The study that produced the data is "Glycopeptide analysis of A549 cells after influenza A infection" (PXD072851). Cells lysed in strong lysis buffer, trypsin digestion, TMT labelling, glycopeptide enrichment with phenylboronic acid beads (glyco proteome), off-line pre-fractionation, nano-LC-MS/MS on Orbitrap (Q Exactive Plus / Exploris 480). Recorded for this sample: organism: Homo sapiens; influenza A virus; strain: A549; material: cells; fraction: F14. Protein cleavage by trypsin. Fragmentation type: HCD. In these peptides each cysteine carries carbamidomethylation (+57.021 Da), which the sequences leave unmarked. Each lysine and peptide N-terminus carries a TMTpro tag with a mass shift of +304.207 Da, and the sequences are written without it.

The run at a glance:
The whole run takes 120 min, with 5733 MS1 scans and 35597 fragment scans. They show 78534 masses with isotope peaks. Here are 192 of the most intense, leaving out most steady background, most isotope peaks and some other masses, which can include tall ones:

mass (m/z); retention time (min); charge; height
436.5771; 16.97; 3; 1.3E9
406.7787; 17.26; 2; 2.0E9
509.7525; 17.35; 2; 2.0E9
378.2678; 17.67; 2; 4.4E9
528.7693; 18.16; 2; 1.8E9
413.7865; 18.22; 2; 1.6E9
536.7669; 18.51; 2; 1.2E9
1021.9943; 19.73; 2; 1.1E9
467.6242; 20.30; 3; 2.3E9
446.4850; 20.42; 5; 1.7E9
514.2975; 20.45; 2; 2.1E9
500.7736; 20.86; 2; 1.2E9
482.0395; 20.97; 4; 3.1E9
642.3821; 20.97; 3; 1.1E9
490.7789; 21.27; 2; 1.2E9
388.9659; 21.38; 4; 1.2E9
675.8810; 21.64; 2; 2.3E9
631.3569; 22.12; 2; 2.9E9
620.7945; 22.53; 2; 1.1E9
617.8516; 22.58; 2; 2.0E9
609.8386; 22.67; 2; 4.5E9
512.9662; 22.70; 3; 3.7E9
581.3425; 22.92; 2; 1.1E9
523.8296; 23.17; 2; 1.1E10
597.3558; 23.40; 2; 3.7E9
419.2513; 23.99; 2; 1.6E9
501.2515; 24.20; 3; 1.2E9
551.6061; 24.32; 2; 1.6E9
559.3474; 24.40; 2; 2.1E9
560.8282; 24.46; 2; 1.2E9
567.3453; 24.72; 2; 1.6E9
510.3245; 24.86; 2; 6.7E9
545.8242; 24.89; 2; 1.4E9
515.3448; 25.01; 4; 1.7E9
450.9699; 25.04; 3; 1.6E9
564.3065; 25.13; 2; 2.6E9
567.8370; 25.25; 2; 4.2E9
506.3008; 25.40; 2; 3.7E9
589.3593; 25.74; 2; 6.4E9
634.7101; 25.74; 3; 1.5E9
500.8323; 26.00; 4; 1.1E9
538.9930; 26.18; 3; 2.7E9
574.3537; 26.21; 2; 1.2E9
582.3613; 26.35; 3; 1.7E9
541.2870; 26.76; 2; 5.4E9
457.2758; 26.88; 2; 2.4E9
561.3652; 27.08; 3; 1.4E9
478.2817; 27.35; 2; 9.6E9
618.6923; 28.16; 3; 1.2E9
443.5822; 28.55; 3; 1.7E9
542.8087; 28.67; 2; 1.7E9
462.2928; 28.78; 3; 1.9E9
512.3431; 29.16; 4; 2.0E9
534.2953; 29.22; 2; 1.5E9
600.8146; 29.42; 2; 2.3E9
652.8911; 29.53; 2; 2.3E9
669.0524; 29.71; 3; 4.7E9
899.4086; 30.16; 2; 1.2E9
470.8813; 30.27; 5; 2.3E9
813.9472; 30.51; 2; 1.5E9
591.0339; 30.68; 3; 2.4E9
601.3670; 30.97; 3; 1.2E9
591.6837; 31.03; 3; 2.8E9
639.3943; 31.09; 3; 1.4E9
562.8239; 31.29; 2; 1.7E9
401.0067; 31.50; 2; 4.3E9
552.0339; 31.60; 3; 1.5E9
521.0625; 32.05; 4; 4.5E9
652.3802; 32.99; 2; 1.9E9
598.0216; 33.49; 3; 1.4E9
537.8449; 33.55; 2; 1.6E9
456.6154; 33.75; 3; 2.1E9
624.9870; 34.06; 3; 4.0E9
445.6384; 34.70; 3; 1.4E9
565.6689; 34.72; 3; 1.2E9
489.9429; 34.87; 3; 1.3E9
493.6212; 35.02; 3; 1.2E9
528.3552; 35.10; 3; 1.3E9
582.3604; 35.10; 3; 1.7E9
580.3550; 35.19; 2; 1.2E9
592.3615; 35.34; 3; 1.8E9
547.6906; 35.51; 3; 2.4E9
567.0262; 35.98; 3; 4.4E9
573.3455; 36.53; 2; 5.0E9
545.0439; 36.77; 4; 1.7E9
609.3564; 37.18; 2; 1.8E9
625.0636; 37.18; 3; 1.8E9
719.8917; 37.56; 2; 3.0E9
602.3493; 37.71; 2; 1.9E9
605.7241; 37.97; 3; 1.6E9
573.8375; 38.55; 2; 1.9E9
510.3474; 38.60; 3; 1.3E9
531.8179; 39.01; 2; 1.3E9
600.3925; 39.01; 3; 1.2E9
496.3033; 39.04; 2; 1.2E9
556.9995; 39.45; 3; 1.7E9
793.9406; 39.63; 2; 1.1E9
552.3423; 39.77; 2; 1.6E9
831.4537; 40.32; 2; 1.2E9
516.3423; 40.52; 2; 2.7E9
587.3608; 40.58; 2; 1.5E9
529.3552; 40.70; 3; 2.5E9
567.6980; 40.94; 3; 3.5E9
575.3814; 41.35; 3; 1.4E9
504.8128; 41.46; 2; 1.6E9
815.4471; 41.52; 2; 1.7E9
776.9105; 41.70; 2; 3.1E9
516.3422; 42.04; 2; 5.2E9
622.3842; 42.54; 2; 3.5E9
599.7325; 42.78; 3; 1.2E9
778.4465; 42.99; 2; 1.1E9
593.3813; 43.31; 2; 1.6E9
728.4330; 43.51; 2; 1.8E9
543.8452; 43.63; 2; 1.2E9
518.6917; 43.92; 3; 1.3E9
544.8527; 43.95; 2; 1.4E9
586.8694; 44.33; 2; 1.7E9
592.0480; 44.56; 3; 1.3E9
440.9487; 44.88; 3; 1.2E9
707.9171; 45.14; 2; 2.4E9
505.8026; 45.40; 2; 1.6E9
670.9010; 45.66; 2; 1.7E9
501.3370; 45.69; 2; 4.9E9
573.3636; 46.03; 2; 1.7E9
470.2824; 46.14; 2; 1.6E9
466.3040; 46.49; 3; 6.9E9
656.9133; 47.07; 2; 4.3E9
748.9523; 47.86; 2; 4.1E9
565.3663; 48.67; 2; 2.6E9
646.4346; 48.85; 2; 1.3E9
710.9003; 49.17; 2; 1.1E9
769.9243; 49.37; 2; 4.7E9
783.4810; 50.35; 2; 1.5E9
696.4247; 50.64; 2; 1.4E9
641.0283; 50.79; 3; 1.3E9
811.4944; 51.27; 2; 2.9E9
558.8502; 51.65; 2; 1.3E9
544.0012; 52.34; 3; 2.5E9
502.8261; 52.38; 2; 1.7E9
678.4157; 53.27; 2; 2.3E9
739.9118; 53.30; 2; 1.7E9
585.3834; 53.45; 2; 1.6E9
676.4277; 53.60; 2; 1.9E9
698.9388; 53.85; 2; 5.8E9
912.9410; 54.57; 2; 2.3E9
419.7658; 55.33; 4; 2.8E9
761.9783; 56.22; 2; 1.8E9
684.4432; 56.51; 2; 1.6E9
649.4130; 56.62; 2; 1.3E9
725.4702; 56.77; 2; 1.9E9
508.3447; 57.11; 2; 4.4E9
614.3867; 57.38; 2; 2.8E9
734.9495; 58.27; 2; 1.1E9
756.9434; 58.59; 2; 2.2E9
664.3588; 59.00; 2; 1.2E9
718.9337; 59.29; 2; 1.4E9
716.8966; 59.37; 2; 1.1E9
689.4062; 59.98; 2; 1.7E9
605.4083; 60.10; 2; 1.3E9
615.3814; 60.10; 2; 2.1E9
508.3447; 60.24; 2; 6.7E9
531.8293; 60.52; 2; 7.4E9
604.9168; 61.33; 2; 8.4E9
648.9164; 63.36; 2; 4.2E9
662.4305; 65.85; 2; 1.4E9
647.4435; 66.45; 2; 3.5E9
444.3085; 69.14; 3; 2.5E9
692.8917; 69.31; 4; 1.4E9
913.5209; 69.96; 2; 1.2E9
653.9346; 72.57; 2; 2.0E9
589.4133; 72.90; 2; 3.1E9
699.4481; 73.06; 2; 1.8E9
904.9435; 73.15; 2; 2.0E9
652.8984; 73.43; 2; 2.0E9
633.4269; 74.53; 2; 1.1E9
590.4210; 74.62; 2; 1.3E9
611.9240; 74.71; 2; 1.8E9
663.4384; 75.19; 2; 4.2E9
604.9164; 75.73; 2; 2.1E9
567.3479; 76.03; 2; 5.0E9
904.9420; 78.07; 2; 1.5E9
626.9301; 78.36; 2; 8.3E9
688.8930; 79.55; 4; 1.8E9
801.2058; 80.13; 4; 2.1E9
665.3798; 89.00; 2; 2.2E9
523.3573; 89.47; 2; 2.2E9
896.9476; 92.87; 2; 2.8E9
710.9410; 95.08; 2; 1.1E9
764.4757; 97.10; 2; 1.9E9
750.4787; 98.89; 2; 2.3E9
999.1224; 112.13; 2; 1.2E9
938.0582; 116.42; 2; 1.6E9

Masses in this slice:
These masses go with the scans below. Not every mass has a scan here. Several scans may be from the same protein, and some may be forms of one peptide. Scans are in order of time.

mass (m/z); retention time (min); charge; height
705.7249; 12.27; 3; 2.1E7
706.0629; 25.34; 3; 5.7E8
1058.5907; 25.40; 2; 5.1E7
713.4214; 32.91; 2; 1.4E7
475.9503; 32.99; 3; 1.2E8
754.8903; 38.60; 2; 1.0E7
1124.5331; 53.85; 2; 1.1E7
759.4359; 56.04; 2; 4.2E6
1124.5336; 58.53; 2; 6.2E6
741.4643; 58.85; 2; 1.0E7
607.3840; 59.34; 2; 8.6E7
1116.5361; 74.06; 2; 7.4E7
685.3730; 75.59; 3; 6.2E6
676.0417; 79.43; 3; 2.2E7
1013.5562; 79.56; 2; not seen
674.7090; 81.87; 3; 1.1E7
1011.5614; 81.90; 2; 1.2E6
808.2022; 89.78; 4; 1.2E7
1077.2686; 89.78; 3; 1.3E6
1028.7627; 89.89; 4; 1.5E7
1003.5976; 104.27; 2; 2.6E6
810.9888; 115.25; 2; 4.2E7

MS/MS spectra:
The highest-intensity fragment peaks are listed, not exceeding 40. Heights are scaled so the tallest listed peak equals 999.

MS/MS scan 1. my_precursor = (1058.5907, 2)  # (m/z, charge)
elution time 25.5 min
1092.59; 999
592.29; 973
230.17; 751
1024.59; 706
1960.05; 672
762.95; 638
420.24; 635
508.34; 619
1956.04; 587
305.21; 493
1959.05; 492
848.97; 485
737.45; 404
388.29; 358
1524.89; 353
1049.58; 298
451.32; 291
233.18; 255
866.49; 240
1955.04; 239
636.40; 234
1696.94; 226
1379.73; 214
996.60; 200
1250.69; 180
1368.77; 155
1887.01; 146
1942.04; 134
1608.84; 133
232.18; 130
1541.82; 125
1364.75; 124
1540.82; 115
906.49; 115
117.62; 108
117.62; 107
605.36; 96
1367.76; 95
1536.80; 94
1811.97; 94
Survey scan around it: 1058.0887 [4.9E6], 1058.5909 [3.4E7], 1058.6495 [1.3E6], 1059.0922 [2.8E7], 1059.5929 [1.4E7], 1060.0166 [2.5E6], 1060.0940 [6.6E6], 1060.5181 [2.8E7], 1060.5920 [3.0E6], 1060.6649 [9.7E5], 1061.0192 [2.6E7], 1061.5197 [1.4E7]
Proposed peptide: DGDKPEETQGK 99%
Protein: Neutral alpha-glucosidase AB (GANAB, Q14697)
Peak identities:
305.21	cleaved tag
420.24	b(1)
451.32	y(1)
508.34	y(2)
592.29	b(3)
605.36	GDK internal
636.40	y(3)
737.45	y(4)
762.95	y(8)(2+)
848.97	y(10)(2+)
866.49	y(5)
996.60	a(4)
1024.59	b(4)
1049.58	precursor-H2O(2+)
1092.59	y(7)
1250.69	b(6)
1379.73	b(7)
1524.89	y(8)
1608.84	b(9)
1696.94	y(10)

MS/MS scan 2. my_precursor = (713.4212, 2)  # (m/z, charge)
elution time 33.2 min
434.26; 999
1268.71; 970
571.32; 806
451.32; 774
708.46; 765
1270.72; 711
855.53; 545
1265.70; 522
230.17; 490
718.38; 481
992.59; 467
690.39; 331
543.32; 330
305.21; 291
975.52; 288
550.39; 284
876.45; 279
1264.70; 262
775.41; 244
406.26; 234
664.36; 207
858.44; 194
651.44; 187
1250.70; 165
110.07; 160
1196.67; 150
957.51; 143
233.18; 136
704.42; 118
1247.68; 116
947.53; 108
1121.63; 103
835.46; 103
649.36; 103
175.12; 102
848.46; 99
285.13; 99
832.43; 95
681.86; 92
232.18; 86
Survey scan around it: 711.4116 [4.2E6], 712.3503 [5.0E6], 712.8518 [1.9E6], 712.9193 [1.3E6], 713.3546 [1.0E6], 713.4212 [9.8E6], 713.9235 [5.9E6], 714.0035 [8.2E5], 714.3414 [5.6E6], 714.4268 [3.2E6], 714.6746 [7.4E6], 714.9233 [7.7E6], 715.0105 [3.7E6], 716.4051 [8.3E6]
Proposed peptide: EHFGTVK 99%
Protein: Translin (TSN, Q15631)
Peak identities:
110.07	H immonium
285.13	HF internal
305.21	cleaved tag
406.26	a(1)
434.26	b(1)
451.32	y(1)
543.32	a(2)
550.39	y(2)
571.32	b(2)
651.44	y(3)
690.39	a(3)
704.42	precursor-H2O(2+)
708.46	y(4)
718.38	b(3)
775.41	b(4)
848.46	a(5)
855.53	y(5)
858.44	b(5)-H2O
876.45	b(5)
947.53	a(6)
957.51	b(6)-H2O
975.52	b(6)
992.59	y(6)

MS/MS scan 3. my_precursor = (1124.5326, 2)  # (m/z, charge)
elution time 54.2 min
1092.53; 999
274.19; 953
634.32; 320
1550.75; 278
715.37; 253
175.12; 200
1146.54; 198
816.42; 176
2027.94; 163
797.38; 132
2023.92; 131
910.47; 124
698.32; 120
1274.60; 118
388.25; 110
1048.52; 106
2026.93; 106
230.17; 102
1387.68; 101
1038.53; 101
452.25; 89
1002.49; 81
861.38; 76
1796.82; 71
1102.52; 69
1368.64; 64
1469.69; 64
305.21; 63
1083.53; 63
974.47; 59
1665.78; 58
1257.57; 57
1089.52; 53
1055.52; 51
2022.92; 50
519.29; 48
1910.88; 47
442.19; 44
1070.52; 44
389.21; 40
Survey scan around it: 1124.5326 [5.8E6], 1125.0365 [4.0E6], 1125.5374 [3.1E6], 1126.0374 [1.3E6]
Proposed peptide: M(+15.99)MDYLQGSGETPQTDVR 98%
Protein: Neutral alpha-glucosidase AB (GANAB, Q14697)
Peak identities:
175.12	y(1)
274.19	y(2)
305.21	cleaved tag
389.21	y(3)
442.19	PQTD internal
452.25	b(1)
519.29	b(2)-CH4SO
634.32	b(3)-CH4SO
698.32	b(3)
715.37	y(6)
797.38	b(4)-CH4SO
816.42	y(7)
861.38	b(4)
910.47	b(5)-CH4SO
974.47	b(5)
1002.49	y(9)
1038.53	b(6)-CH4SO
1089.52	y(10)
1092.53	precursor-CH4SO(2+)
1102.52	b(6)
1146.54	y(11)
1257.57	y(12)-NH3
1274.60	y(12)
1368.64	b(10)-CH4SO
1387.68	y(13)
1469.69	b(11)-CH4SO
1550.75	y(14)
1665.78	y(15)
1796.82	y(16)
1910.88	b(15)-CH4SO

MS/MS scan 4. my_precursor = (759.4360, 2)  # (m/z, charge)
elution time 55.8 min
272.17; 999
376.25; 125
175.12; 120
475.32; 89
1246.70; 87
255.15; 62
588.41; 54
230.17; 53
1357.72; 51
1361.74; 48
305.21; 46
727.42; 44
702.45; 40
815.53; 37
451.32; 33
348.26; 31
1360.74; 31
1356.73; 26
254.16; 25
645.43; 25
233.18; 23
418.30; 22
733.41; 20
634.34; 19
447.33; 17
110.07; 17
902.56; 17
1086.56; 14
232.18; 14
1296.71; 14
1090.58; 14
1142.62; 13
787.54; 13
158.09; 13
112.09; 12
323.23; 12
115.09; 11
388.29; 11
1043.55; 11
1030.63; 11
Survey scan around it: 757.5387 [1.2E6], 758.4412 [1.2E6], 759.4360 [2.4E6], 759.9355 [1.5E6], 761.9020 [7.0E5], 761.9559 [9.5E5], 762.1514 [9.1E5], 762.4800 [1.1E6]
Proposed peptide: AVLGGLSQTDPR 99%
Protein: Protein phosphatase PTC7 homolog (PPTC7, Q8NI37)
Peak identities:
112.09	R-NH3 immonium
158.09	y(1)-NH3
175.12	y(1)
254.16	y(2)-H2O
255.15	y(2)-NH3
272.17	y(2)
305.21	cleaved tag
348.26	a(1)
376.25	b(1)
447.33	a(2)
475.32	b(2)
588.41	b(3)
645.43	b(4)
702.45	b(5)
787.54	a(6)
815.53	b(6)
902.56	b(7)
1030.63	b(8)
1043.55	y(10)
1142.62	y(11)
1246.70	b(10)

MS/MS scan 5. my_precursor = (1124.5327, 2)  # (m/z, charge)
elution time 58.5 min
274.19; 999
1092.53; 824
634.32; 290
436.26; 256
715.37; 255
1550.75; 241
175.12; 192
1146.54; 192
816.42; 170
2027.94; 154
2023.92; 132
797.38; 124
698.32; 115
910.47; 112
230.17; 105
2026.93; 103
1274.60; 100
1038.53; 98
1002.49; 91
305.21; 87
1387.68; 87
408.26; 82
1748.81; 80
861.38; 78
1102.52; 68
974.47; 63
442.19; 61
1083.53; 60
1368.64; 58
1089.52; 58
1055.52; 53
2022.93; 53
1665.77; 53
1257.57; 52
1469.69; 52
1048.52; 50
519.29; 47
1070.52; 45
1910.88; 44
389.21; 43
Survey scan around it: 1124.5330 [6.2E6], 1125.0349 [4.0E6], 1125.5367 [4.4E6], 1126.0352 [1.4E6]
Same precursor as scan 3, but 4 min later. A modification may sit on another residue here, which would move the fragments between the two sites. The peaks in common include that scan's y(7), y(9), y(10), y(11), y(12), y(13), y(14) and y(15).
Proposed peptide: MM(+15.99)DYLQGSGETPQTDVR 95%
Protein: Neutral alpha-glucosidase AB (GANAB, Q14697)
Peak identities:
175.12	y(1)
274.19	y(2)
305.21	cleaved tag
389.21	y(3)
408.26	a(1)
436.26	b(1)
442.19	PQTD internal
519.29	b(2)-CH4SO
634.32	b(3)-CH4SO
698.32	b(3)
715.37	y(6)
797.38	b(4)-CH4SO
816.42	y(7)
861.38	b(4)
910.47	b(5)-CH4SO
974.47	b(5)
1002.49	y(9)
1038.53	b(6)-CH4SO
1089.52	y(10)
1092.53	precursor-CH4SO(2+)
1102.52	b(6)
1146.54	y(11)
1257.57	y(12)-NH3
1274.60	y(12)
1368.64	b(10)-CH4SO
1387.68	y(13)
1469.69	b(11)-CH4SO
1550.75	y(14)
1665.77	y(15)
1748.81	y(16)-CH4SO
1910.88	b(15)-CH4SO

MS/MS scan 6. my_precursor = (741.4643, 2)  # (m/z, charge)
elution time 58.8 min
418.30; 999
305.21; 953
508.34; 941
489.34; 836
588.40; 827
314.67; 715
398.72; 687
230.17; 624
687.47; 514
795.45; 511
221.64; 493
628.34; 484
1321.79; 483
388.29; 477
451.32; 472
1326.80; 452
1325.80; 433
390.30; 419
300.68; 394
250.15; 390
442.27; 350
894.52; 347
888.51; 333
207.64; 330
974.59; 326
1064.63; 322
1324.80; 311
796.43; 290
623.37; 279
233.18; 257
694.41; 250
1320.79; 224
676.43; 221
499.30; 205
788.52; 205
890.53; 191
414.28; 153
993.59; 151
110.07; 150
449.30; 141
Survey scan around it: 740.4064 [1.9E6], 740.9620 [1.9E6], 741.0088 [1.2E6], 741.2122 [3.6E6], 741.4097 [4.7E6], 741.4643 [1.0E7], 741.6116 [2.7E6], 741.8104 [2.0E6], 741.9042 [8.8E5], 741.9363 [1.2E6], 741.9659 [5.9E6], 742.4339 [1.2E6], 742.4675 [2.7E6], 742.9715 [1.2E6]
Proposed peptide: IAVVTADGK 99%
Protein: Ribosome-recycling factor, mitochondrial (MRRF, Q96E11)
Peak identities:
305.21	cleaved tag
390.30	a(1)
418.30	b(1)
451.32	y(1)
489.34	b(2)
508.34	y(2)
588.40	b(3)
623.37	y(3)
687.47	b(4)
694.41	y(4)
788.52	b(5)
795.45	y(5)
894.52	y(6)
974.59	b(7)
993.59	y(7)
1064.63	y(8)

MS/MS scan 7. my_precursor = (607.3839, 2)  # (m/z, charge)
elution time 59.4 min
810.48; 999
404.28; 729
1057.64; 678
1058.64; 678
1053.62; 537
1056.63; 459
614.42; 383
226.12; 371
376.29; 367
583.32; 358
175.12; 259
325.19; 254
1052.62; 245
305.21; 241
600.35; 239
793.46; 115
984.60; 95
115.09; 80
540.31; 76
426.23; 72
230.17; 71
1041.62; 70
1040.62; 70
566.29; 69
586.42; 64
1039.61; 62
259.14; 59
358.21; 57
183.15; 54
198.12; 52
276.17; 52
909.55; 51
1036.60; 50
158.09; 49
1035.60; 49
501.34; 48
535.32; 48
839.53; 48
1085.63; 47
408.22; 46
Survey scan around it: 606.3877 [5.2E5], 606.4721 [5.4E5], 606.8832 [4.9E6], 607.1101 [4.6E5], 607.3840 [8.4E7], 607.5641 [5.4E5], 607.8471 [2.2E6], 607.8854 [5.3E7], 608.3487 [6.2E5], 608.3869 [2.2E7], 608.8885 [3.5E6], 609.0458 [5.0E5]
Proposed peptide: VPIPQVTR 99%
Protein: Ribosome-recycling factor, mitochondrial (MRRF, Q96E11)
Peak identities:
158.09	y(1)-NH3
175.12	y(1)
198.12	PQ-CO internal
226.12	PQ internal
259.14	y(2)-NH3
276.17	y(2)
305.21	cleaved tag
325.19	PQV internal
358.21	y(3)-NH3
376.29	a(1)
404.28	b(1)
426.23	PQVT internal
501.34	b(2)
535.32	PIPQV internal
583.32	y(5)-NH3
586.42	a(3)
600.35	y(5)
614.42	b(3)
793.46	y(7)-NH3
810.48	y(7)
839.53	b(5)

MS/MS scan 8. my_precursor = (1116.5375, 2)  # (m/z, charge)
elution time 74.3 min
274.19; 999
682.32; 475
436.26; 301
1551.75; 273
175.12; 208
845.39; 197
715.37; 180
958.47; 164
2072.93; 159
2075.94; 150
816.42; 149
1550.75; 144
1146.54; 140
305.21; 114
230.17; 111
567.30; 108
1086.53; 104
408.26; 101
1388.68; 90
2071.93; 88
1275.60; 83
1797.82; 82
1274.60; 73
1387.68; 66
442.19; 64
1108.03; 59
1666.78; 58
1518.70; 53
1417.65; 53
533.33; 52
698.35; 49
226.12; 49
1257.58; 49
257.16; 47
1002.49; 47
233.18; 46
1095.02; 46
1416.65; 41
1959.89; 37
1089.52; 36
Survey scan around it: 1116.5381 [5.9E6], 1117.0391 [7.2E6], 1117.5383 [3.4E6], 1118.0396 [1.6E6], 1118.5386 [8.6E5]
Compared with scan 3, this peptide measures about 15.99 Da lighter. Recurring here: that scan's y(6), y(7), y(9), y(10), y(11), y(12), y(13) and y(14). Shifted by that mass: scan 3's b(1) to 436.26, b(3) to 682.32, b(4) to 845.39, b(5) to 958.47, b(6) to 1086.53.
Proposed peptide: MMDYLQGSGETPQTDVR 99%
Protein: Neutral alpha-glucosidase AB (GANAB, Q14697)
Peak identities:
175.12	y(1)
226.12	PQ internal
257.16	y(2)-NH3
274.19	y(2)
305.21	cleaved tag
408.26	a(1)
436.26	b(1)
442.19	PQTD internal
567.30	b(2)
682.32	b(3)
698.35	y(6)-NH3
715.37	y(6)
816.42	y(7)
845.39	b(4)
958.47	b(5)
1002.49	y(9)
1086.53	b(6)
1089.52	y(10)
1108.03	precursor-NH3(2+)
1146.54	y(11)
1257.58	y(12)-NH3
1274.60	y(12)
1275.60	y(12) isotope
1387.68	y(13)
1388.68	y(13) isotope
1416.65	b(10)
1417.65	b(10) isotope
1550.75	y(14)

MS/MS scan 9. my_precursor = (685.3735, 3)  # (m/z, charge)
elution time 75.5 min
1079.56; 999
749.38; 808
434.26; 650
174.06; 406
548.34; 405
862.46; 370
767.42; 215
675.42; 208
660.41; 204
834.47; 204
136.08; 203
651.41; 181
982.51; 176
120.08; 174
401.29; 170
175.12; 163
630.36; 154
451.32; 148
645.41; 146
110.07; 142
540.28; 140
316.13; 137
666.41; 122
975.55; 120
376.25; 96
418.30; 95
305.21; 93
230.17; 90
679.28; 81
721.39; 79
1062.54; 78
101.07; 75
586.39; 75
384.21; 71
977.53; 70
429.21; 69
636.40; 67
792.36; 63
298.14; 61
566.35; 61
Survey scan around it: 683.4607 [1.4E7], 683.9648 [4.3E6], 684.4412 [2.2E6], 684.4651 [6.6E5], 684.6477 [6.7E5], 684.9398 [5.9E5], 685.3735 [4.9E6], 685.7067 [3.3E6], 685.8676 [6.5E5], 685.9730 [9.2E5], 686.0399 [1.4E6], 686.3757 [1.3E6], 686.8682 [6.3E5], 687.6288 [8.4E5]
Proposed peptide: EPW(+31.99)LLPSQHNDIIR 90%
Protein: Neutral alpha-glucosidase AB (GANAB, Q14697)
Peak identities:
101.07	Q immonium
110.07	H immonium
175.12	y(1)
305.21	cleaved tag
316.13	PW(+31.99) internal
384.21	y(6)(2+)
401.29	y(3)
429.21	PW(+31.99)L internal
434.26	b(1)
540.28	y(9)(2+)
630.36	y(5)
679.28	PSQHND internal
721.39	a(3)
749.38	b(3)
767.42	y(6)
834.47	a(4)
862.46	b(4)
975.55	b(5)
982.51	y(8)
1062.54	y(9)-NH3
1079.56	y(9)

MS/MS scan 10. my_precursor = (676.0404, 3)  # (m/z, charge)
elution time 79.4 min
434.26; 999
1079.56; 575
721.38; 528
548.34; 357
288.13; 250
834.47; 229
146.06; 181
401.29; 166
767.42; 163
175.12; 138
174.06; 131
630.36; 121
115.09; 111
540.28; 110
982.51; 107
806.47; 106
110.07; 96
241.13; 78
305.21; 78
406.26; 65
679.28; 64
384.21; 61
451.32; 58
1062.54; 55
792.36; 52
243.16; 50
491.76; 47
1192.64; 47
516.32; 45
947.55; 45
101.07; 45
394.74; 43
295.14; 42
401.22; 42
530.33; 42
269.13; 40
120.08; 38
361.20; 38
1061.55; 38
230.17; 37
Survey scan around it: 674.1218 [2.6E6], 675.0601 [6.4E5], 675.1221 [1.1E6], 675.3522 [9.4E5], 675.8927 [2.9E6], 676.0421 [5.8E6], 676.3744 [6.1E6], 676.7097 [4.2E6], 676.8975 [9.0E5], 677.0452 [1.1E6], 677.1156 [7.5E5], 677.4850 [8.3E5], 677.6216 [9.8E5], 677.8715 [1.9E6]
Compared with scan 9, this peptide measures about 28.00 Da lighter. Recurring here: scan 9's y(1), y(3), y(5), y(6), y(6)(2+), y(8), y(9) and y(9)(2+). Moved by the same mass: scan 9's b(3) to 721.38, b(4) to 834.47, b(5) to 947.55.
Proposed peptide: EPW(+3.99)LLPSQHNDIIR 90%
Protein: Neutral alpha-glucosidase AB (GANAB, Q14697)
Peak identities:
101.07	Q immonium
110.07	H immonium
175.12	y(1)
288.13	PW(+3.99) internal
305.21	cleaved tag
384.21	y(6)(2+)
401.22	PW(+3.99)L internal
401.29	y(3)
406.26	a(1)
434.26	b(1)
491.76	y(8)(2+)
516.32	y(4)
540.28	y(9)(2+)
630.36	y(5)
679.28	PSQHND internal
721.38	b(3)
767.42	y(6)
806.47	a(4)
834.47	b(4)
947.55	b(5)
982.51	y(8)
1061.55	y(9)-H2O
1062.54	y(9)-NH3
1079.56	y(9)
1192.64	y(10)

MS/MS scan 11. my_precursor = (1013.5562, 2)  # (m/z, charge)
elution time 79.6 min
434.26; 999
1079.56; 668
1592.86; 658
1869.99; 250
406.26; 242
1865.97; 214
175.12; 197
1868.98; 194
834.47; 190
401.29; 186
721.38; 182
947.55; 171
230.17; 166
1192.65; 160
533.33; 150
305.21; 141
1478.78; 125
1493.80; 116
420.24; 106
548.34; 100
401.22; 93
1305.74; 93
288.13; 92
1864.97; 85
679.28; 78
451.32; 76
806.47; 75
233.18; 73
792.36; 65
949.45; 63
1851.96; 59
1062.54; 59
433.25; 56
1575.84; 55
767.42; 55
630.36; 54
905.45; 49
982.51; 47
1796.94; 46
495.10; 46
Same neutral mass as scan 10, at another charge and at about the same time. Shared peaks include that scan's b(5), y(1), y(3), y(5), y(6), y(8), y(9) and y(10).
Proposed peptide: EPW(+3.99)LLPSQHNDIIR 90%
Protein: Neutral alpha-glucosidase AB (GANAB, Q14697)
Peak identities:
175.12	y(1)
288.13	PW(+3.99) internal
305.21	cleaved tag
401.22	PW(+3.99)L internal
401.29	y(3)
406.26	a(1)
434.26	b(1)
630.36	y(5)
679.28	PSQHND internal
721.38	b(3)
767.42	y(6)
806.47	a(4)
834.47	b(4)
947.55	b(5)
982.51	y(8)
1062.54	y(9)-NH3
1079.56	y(9)
1192.65	y(10)
1305.74	y(11)
1478.78	y(12)-NH3
1592.86	y(13)

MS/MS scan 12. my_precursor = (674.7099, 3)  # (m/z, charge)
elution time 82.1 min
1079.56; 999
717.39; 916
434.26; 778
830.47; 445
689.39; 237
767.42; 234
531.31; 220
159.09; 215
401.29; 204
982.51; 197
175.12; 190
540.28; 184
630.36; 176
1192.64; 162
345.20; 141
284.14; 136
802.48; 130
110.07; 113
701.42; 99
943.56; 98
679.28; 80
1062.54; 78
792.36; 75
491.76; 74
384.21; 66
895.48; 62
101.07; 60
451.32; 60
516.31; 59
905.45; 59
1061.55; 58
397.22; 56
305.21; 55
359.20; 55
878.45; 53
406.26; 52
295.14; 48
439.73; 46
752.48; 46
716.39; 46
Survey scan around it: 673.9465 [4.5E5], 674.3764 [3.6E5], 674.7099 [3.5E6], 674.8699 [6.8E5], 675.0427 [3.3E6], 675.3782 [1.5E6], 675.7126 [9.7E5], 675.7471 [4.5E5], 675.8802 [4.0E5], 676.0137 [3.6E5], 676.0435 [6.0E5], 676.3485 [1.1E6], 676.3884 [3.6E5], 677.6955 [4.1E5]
Against scan 11, this peptide measures about 3.99 Da lighter. Shared peaks include that scan's b(1), y(1), y(3), y(5), y(6), y(8), y(9) and y(10). Moved by the same mass: scan 11's b(3) to 717.39, b(4) to 830.47, b(5) to 943.56.
Proposed peptide: EPWLLPSQHNDIIR 99%
Protein: Neutral alpha-glucosidase AB (GANAB, Q14697)
Peak identities:
101.07	Q immonium
110.07	H immonium
159.09	W immonium
175.12	y(1)
284.14	PW internal
305.21	cleaved tag
384.21	y(6)(2+)
397.22	PWL internal
401.29	y(3)
406.26	a(1)
434.26	b(1)
439.73	y(7)-NH3(2+)
491.76	y(8)(2+)
516.31	y(4)
531.31	b(2)
540.28	y(9)(2+)
630.36	y(5)
679.28	PSQHND internal
689.39	a(3)
717.39	b(3)
767.42	y(6)
802.48	a(4)
830.47	b(4)
878.45	y(7)-NH3
895.48	y(7)
943.56	b(5)
982.51	y(8)
1061.55	y(9)-H2O
1062.54	y(9)-NH3
1079.56	y(9)
1192.64	y(10)

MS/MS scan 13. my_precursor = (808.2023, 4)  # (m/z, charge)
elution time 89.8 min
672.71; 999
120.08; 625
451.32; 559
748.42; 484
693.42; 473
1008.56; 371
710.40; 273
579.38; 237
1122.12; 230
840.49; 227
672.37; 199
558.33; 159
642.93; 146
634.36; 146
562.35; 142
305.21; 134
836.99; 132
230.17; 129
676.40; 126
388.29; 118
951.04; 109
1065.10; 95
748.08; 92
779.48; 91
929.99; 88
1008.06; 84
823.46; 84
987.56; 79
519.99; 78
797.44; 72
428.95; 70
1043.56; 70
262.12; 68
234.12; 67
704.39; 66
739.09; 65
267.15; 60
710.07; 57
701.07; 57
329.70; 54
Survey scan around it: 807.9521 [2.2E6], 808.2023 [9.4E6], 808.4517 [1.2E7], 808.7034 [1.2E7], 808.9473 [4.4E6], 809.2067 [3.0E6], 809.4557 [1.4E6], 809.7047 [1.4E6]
Proposed peptide: KKDASDDLDDLNFFNQK 99%
Protein: Eukaryotic translation initiation factor 2 subunit 2 (EIF2S2, P20042)
Peak identities:
120.08	F immonium
234.12	NF-CO internal
262.12	NF internal
305.21	cleaved tag
428.95	b(3)(3+)
451.32	y(1)
519.99	b(6)(3+)
558.33	b(7)(3+)
562.35	y(2)-NH3
579.38	y(2)
634.36	b(9)(3+)
642.93	b(3)(2+)
672.71	b(10)(3+)
676.40	y(3)-NH3
693.42	y(3)
710.40	b(11)(3+)
748.42	b(12)(3+)
779.48	b(6)(2+)
797.44	b(13)(3+)
823.46	y(4)-NH3
836.99	b(7)(2+)
840.49	y(4)
951.04	b(9)(2+)
987.56	y(5)
1008.56	b(10)(2+)
1065.10	b(11)(2+)
1122.12	b(12)(2+)

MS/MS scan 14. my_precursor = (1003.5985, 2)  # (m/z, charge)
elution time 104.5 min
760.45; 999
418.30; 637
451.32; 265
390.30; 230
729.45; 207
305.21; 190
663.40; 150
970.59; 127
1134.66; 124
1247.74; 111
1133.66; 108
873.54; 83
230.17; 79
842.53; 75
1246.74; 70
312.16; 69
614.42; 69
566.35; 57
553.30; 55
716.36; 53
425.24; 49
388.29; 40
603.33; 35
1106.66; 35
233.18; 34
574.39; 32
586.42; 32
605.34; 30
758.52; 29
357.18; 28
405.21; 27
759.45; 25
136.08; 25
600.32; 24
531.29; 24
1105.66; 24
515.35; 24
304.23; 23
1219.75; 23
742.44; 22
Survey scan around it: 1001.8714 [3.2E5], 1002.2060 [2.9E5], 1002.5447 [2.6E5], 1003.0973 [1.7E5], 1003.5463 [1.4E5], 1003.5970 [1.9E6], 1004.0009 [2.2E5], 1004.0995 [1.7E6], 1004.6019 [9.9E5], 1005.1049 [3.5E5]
Proposed peptide: LPVDLQYLPPDK 99%
Protein: Protein HGH1 homolog (HGH1, Q9BTY7)
Peak identities:
136.08	Y immonium
305.21	cleaved tag
312.16	PVD internal
357.18	DLQ internal
390.30	a(1)
405.21	LQY internal
418.30	b(1)
425.24	PVDL internal
451.32	y(1)
515.35	b(2)
553.30	PVDLQ internal
566.35	y(2)
586.42	a(3)
614.42	b(3)
663.40	y(3)
716.36	PVDLQY internal
729.45	b(4)
742.44	y(4)-H2O
760.45	y(4)
842.53	b(5)
873.54	y(5)
970.59	b(6)
1105.66	a(7)
1133.66	b(7)
1134.66	b(7) isotope
1246.74	b(8)

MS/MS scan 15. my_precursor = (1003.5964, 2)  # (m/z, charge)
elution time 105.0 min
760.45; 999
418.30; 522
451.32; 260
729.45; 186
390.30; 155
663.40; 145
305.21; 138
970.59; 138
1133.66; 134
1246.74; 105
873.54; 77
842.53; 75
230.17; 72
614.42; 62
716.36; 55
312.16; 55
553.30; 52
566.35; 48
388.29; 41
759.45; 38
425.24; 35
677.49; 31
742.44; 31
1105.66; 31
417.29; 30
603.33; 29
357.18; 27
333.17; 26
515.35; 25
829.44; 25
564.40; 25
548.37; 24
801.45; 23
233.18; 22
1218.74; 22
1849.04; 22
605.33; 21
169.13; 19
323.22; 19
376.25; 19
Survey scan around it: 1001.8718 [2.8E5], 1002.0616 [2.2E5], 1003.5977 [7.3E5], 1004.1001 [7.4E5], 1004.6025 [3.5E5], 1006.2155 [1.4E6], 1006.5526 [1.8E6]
The same precursor as scan 14. Shared peaks include that scan's b(6), b(7), b(8), y(1), y(2), y(3), y(4) and y(5).
Proposed peptide: LPVDLQYLPPDK 99%
Protein: Protein HGH1 homolog (HGH1, Q9BTY7)
Peak identities:
305.21	cleaved tag
312.16	PVD internal
357.18	DLQ internal
390.30	a(1)
418.30	b(1)
425.24	PVDL internal
451.32	y(1)
515.35	b(2)
553.30	PVDLQ internal
566.35	y(2)
614.42	b(3)
663.40	y(3)
716.36	PVDLQY internal
729.45	b(4)
742.44	y(4)-H2O
760.45	y(4)
842.53	b(5)
873.54	y(5)
970.59	b(6)
1105.66	a(7)
1133.66	b(7)
1218.74	a(8)
1246.74	b(8)

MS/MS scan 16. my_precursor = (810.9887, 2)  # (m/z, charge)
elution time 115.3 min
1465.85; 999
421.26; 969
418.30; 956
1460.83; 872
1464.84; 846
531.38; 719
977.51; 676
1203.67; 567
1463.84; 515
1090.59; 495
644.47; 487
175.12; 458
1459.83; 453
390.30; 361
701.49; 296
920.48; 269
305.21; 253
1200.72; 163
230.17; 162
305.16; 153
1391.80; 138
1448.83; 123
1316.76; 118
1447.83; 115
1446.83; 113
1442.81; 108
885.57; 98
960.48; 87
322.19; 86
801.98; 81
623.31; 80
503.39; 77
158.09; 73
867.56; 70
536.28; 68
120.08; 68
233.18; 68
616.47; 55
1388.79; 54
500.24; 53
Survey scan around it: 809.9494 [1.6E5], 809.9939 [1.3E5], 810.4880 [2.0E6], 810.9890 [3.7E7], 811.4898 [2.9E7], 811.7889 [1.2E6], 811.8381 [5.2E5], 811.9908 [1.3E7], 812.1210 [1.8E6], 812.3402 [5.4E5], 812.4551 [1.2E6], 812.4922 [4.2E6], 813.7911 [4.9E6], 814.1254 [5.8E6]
Proposed peptide: LLLGPSISDVFR 99%
Protein: Neutral alpha-glucosidase AB (GANAB, Q14697)
Peak identities:
120.08	F immonium
158.09	y(1)-NH3
175.12	y(1)
305.16	y(2)-NH3
305.21	cleaved tag
322.19	y(2)
390.30	a(1)
418.30	b(1)
421.26	y(3)
500.24	PSISD internal
503.39	a(2)
531.38	b(2)
536.28	y(4)
616.47	a(3)
623.31	y(5)
644.47	b(3)
701.49	b(4)
801.98	precursor-H2O(2+)
867.56	b(6)-H2O
885.57	b(6)
920.48	y(8)
960.48	y(9)-NH3
977.51	y(9)
1090.59	y(10)
1200.72	b(9)
1203.67	y(11)

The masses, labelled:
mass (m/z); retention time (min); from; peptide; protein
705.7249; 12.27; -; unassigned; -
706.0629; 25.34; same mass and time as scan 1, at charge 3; DGDKPEETQGK; GANAB
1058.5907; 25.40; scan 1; DGDKPEETQGK; GANAB
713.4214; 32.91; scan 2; EHFGTVK; TSN
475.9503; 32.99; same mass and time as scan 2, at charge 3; EHFGTVK; TSN
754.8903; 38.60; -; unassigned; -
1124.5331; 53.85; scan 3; M(+15.99)MDYLQGSGETPQTDVR; GANAB
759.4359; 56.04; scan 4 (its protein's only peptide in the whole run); AVLGGLSQTDPR; PPTC7 (rests on one peptide)
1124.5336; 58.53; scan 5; MM(+15.99)DYLQGSGETPQTDVR; GANAB
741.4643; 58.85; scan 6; IAVVTADGK; MRRF
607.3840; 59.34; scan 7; VPIPQVTR; MRRF
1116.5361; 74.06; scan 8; MMDYLQGSGETPQTDVR; GANAB
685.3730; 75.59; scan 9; EPW(+31.99)LLPSQHNDIIR; GANAB
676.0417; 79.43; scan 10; EPW(+3.99)LLPSQHNDIIR; GANAB
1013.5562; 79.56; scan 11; EPW(+3.99)LLPSQHNDIIR; GANAB
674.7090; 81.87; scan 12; EPWLLPSQHNDIIR; GANAB
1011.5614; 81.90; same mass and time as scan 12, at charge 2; EPWLLPSQHNDIIR; GANAB
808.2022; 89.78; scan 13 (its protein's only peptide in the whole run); KKDASDDLDDLNFFNQK; EIF2S2 (rests on one peptide)
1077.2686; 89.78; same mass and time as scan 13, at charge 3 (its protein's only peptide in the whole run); KKDASDDLDDLNFFNQK; EIF2S2 (rests on one peptide)
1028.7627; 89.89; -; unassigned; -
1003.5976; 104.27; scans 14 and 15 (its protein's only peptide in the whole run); LPVDLQYLPPDK; HGH1 (rests on one peptide)
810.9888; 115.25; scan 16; LLLGPSISDVFR; GANAB

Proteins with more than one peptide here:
- Scans 1, 3, 5, 8, 9, 10, 11, 12 and 16: 4 peptides of Neutral alpha-glucosidase AB (GANAB, Q14697). These scans cover residues 207-217, 338-354, 366-377 and 685-698 of its 944 residues.
- Scans 6 and 7: 2 peptides of Ribosome-recycling factor, mitochondrial (MRRF, Q96E11). These scans cover residues 119-127 and 180-187 of its 262 residues.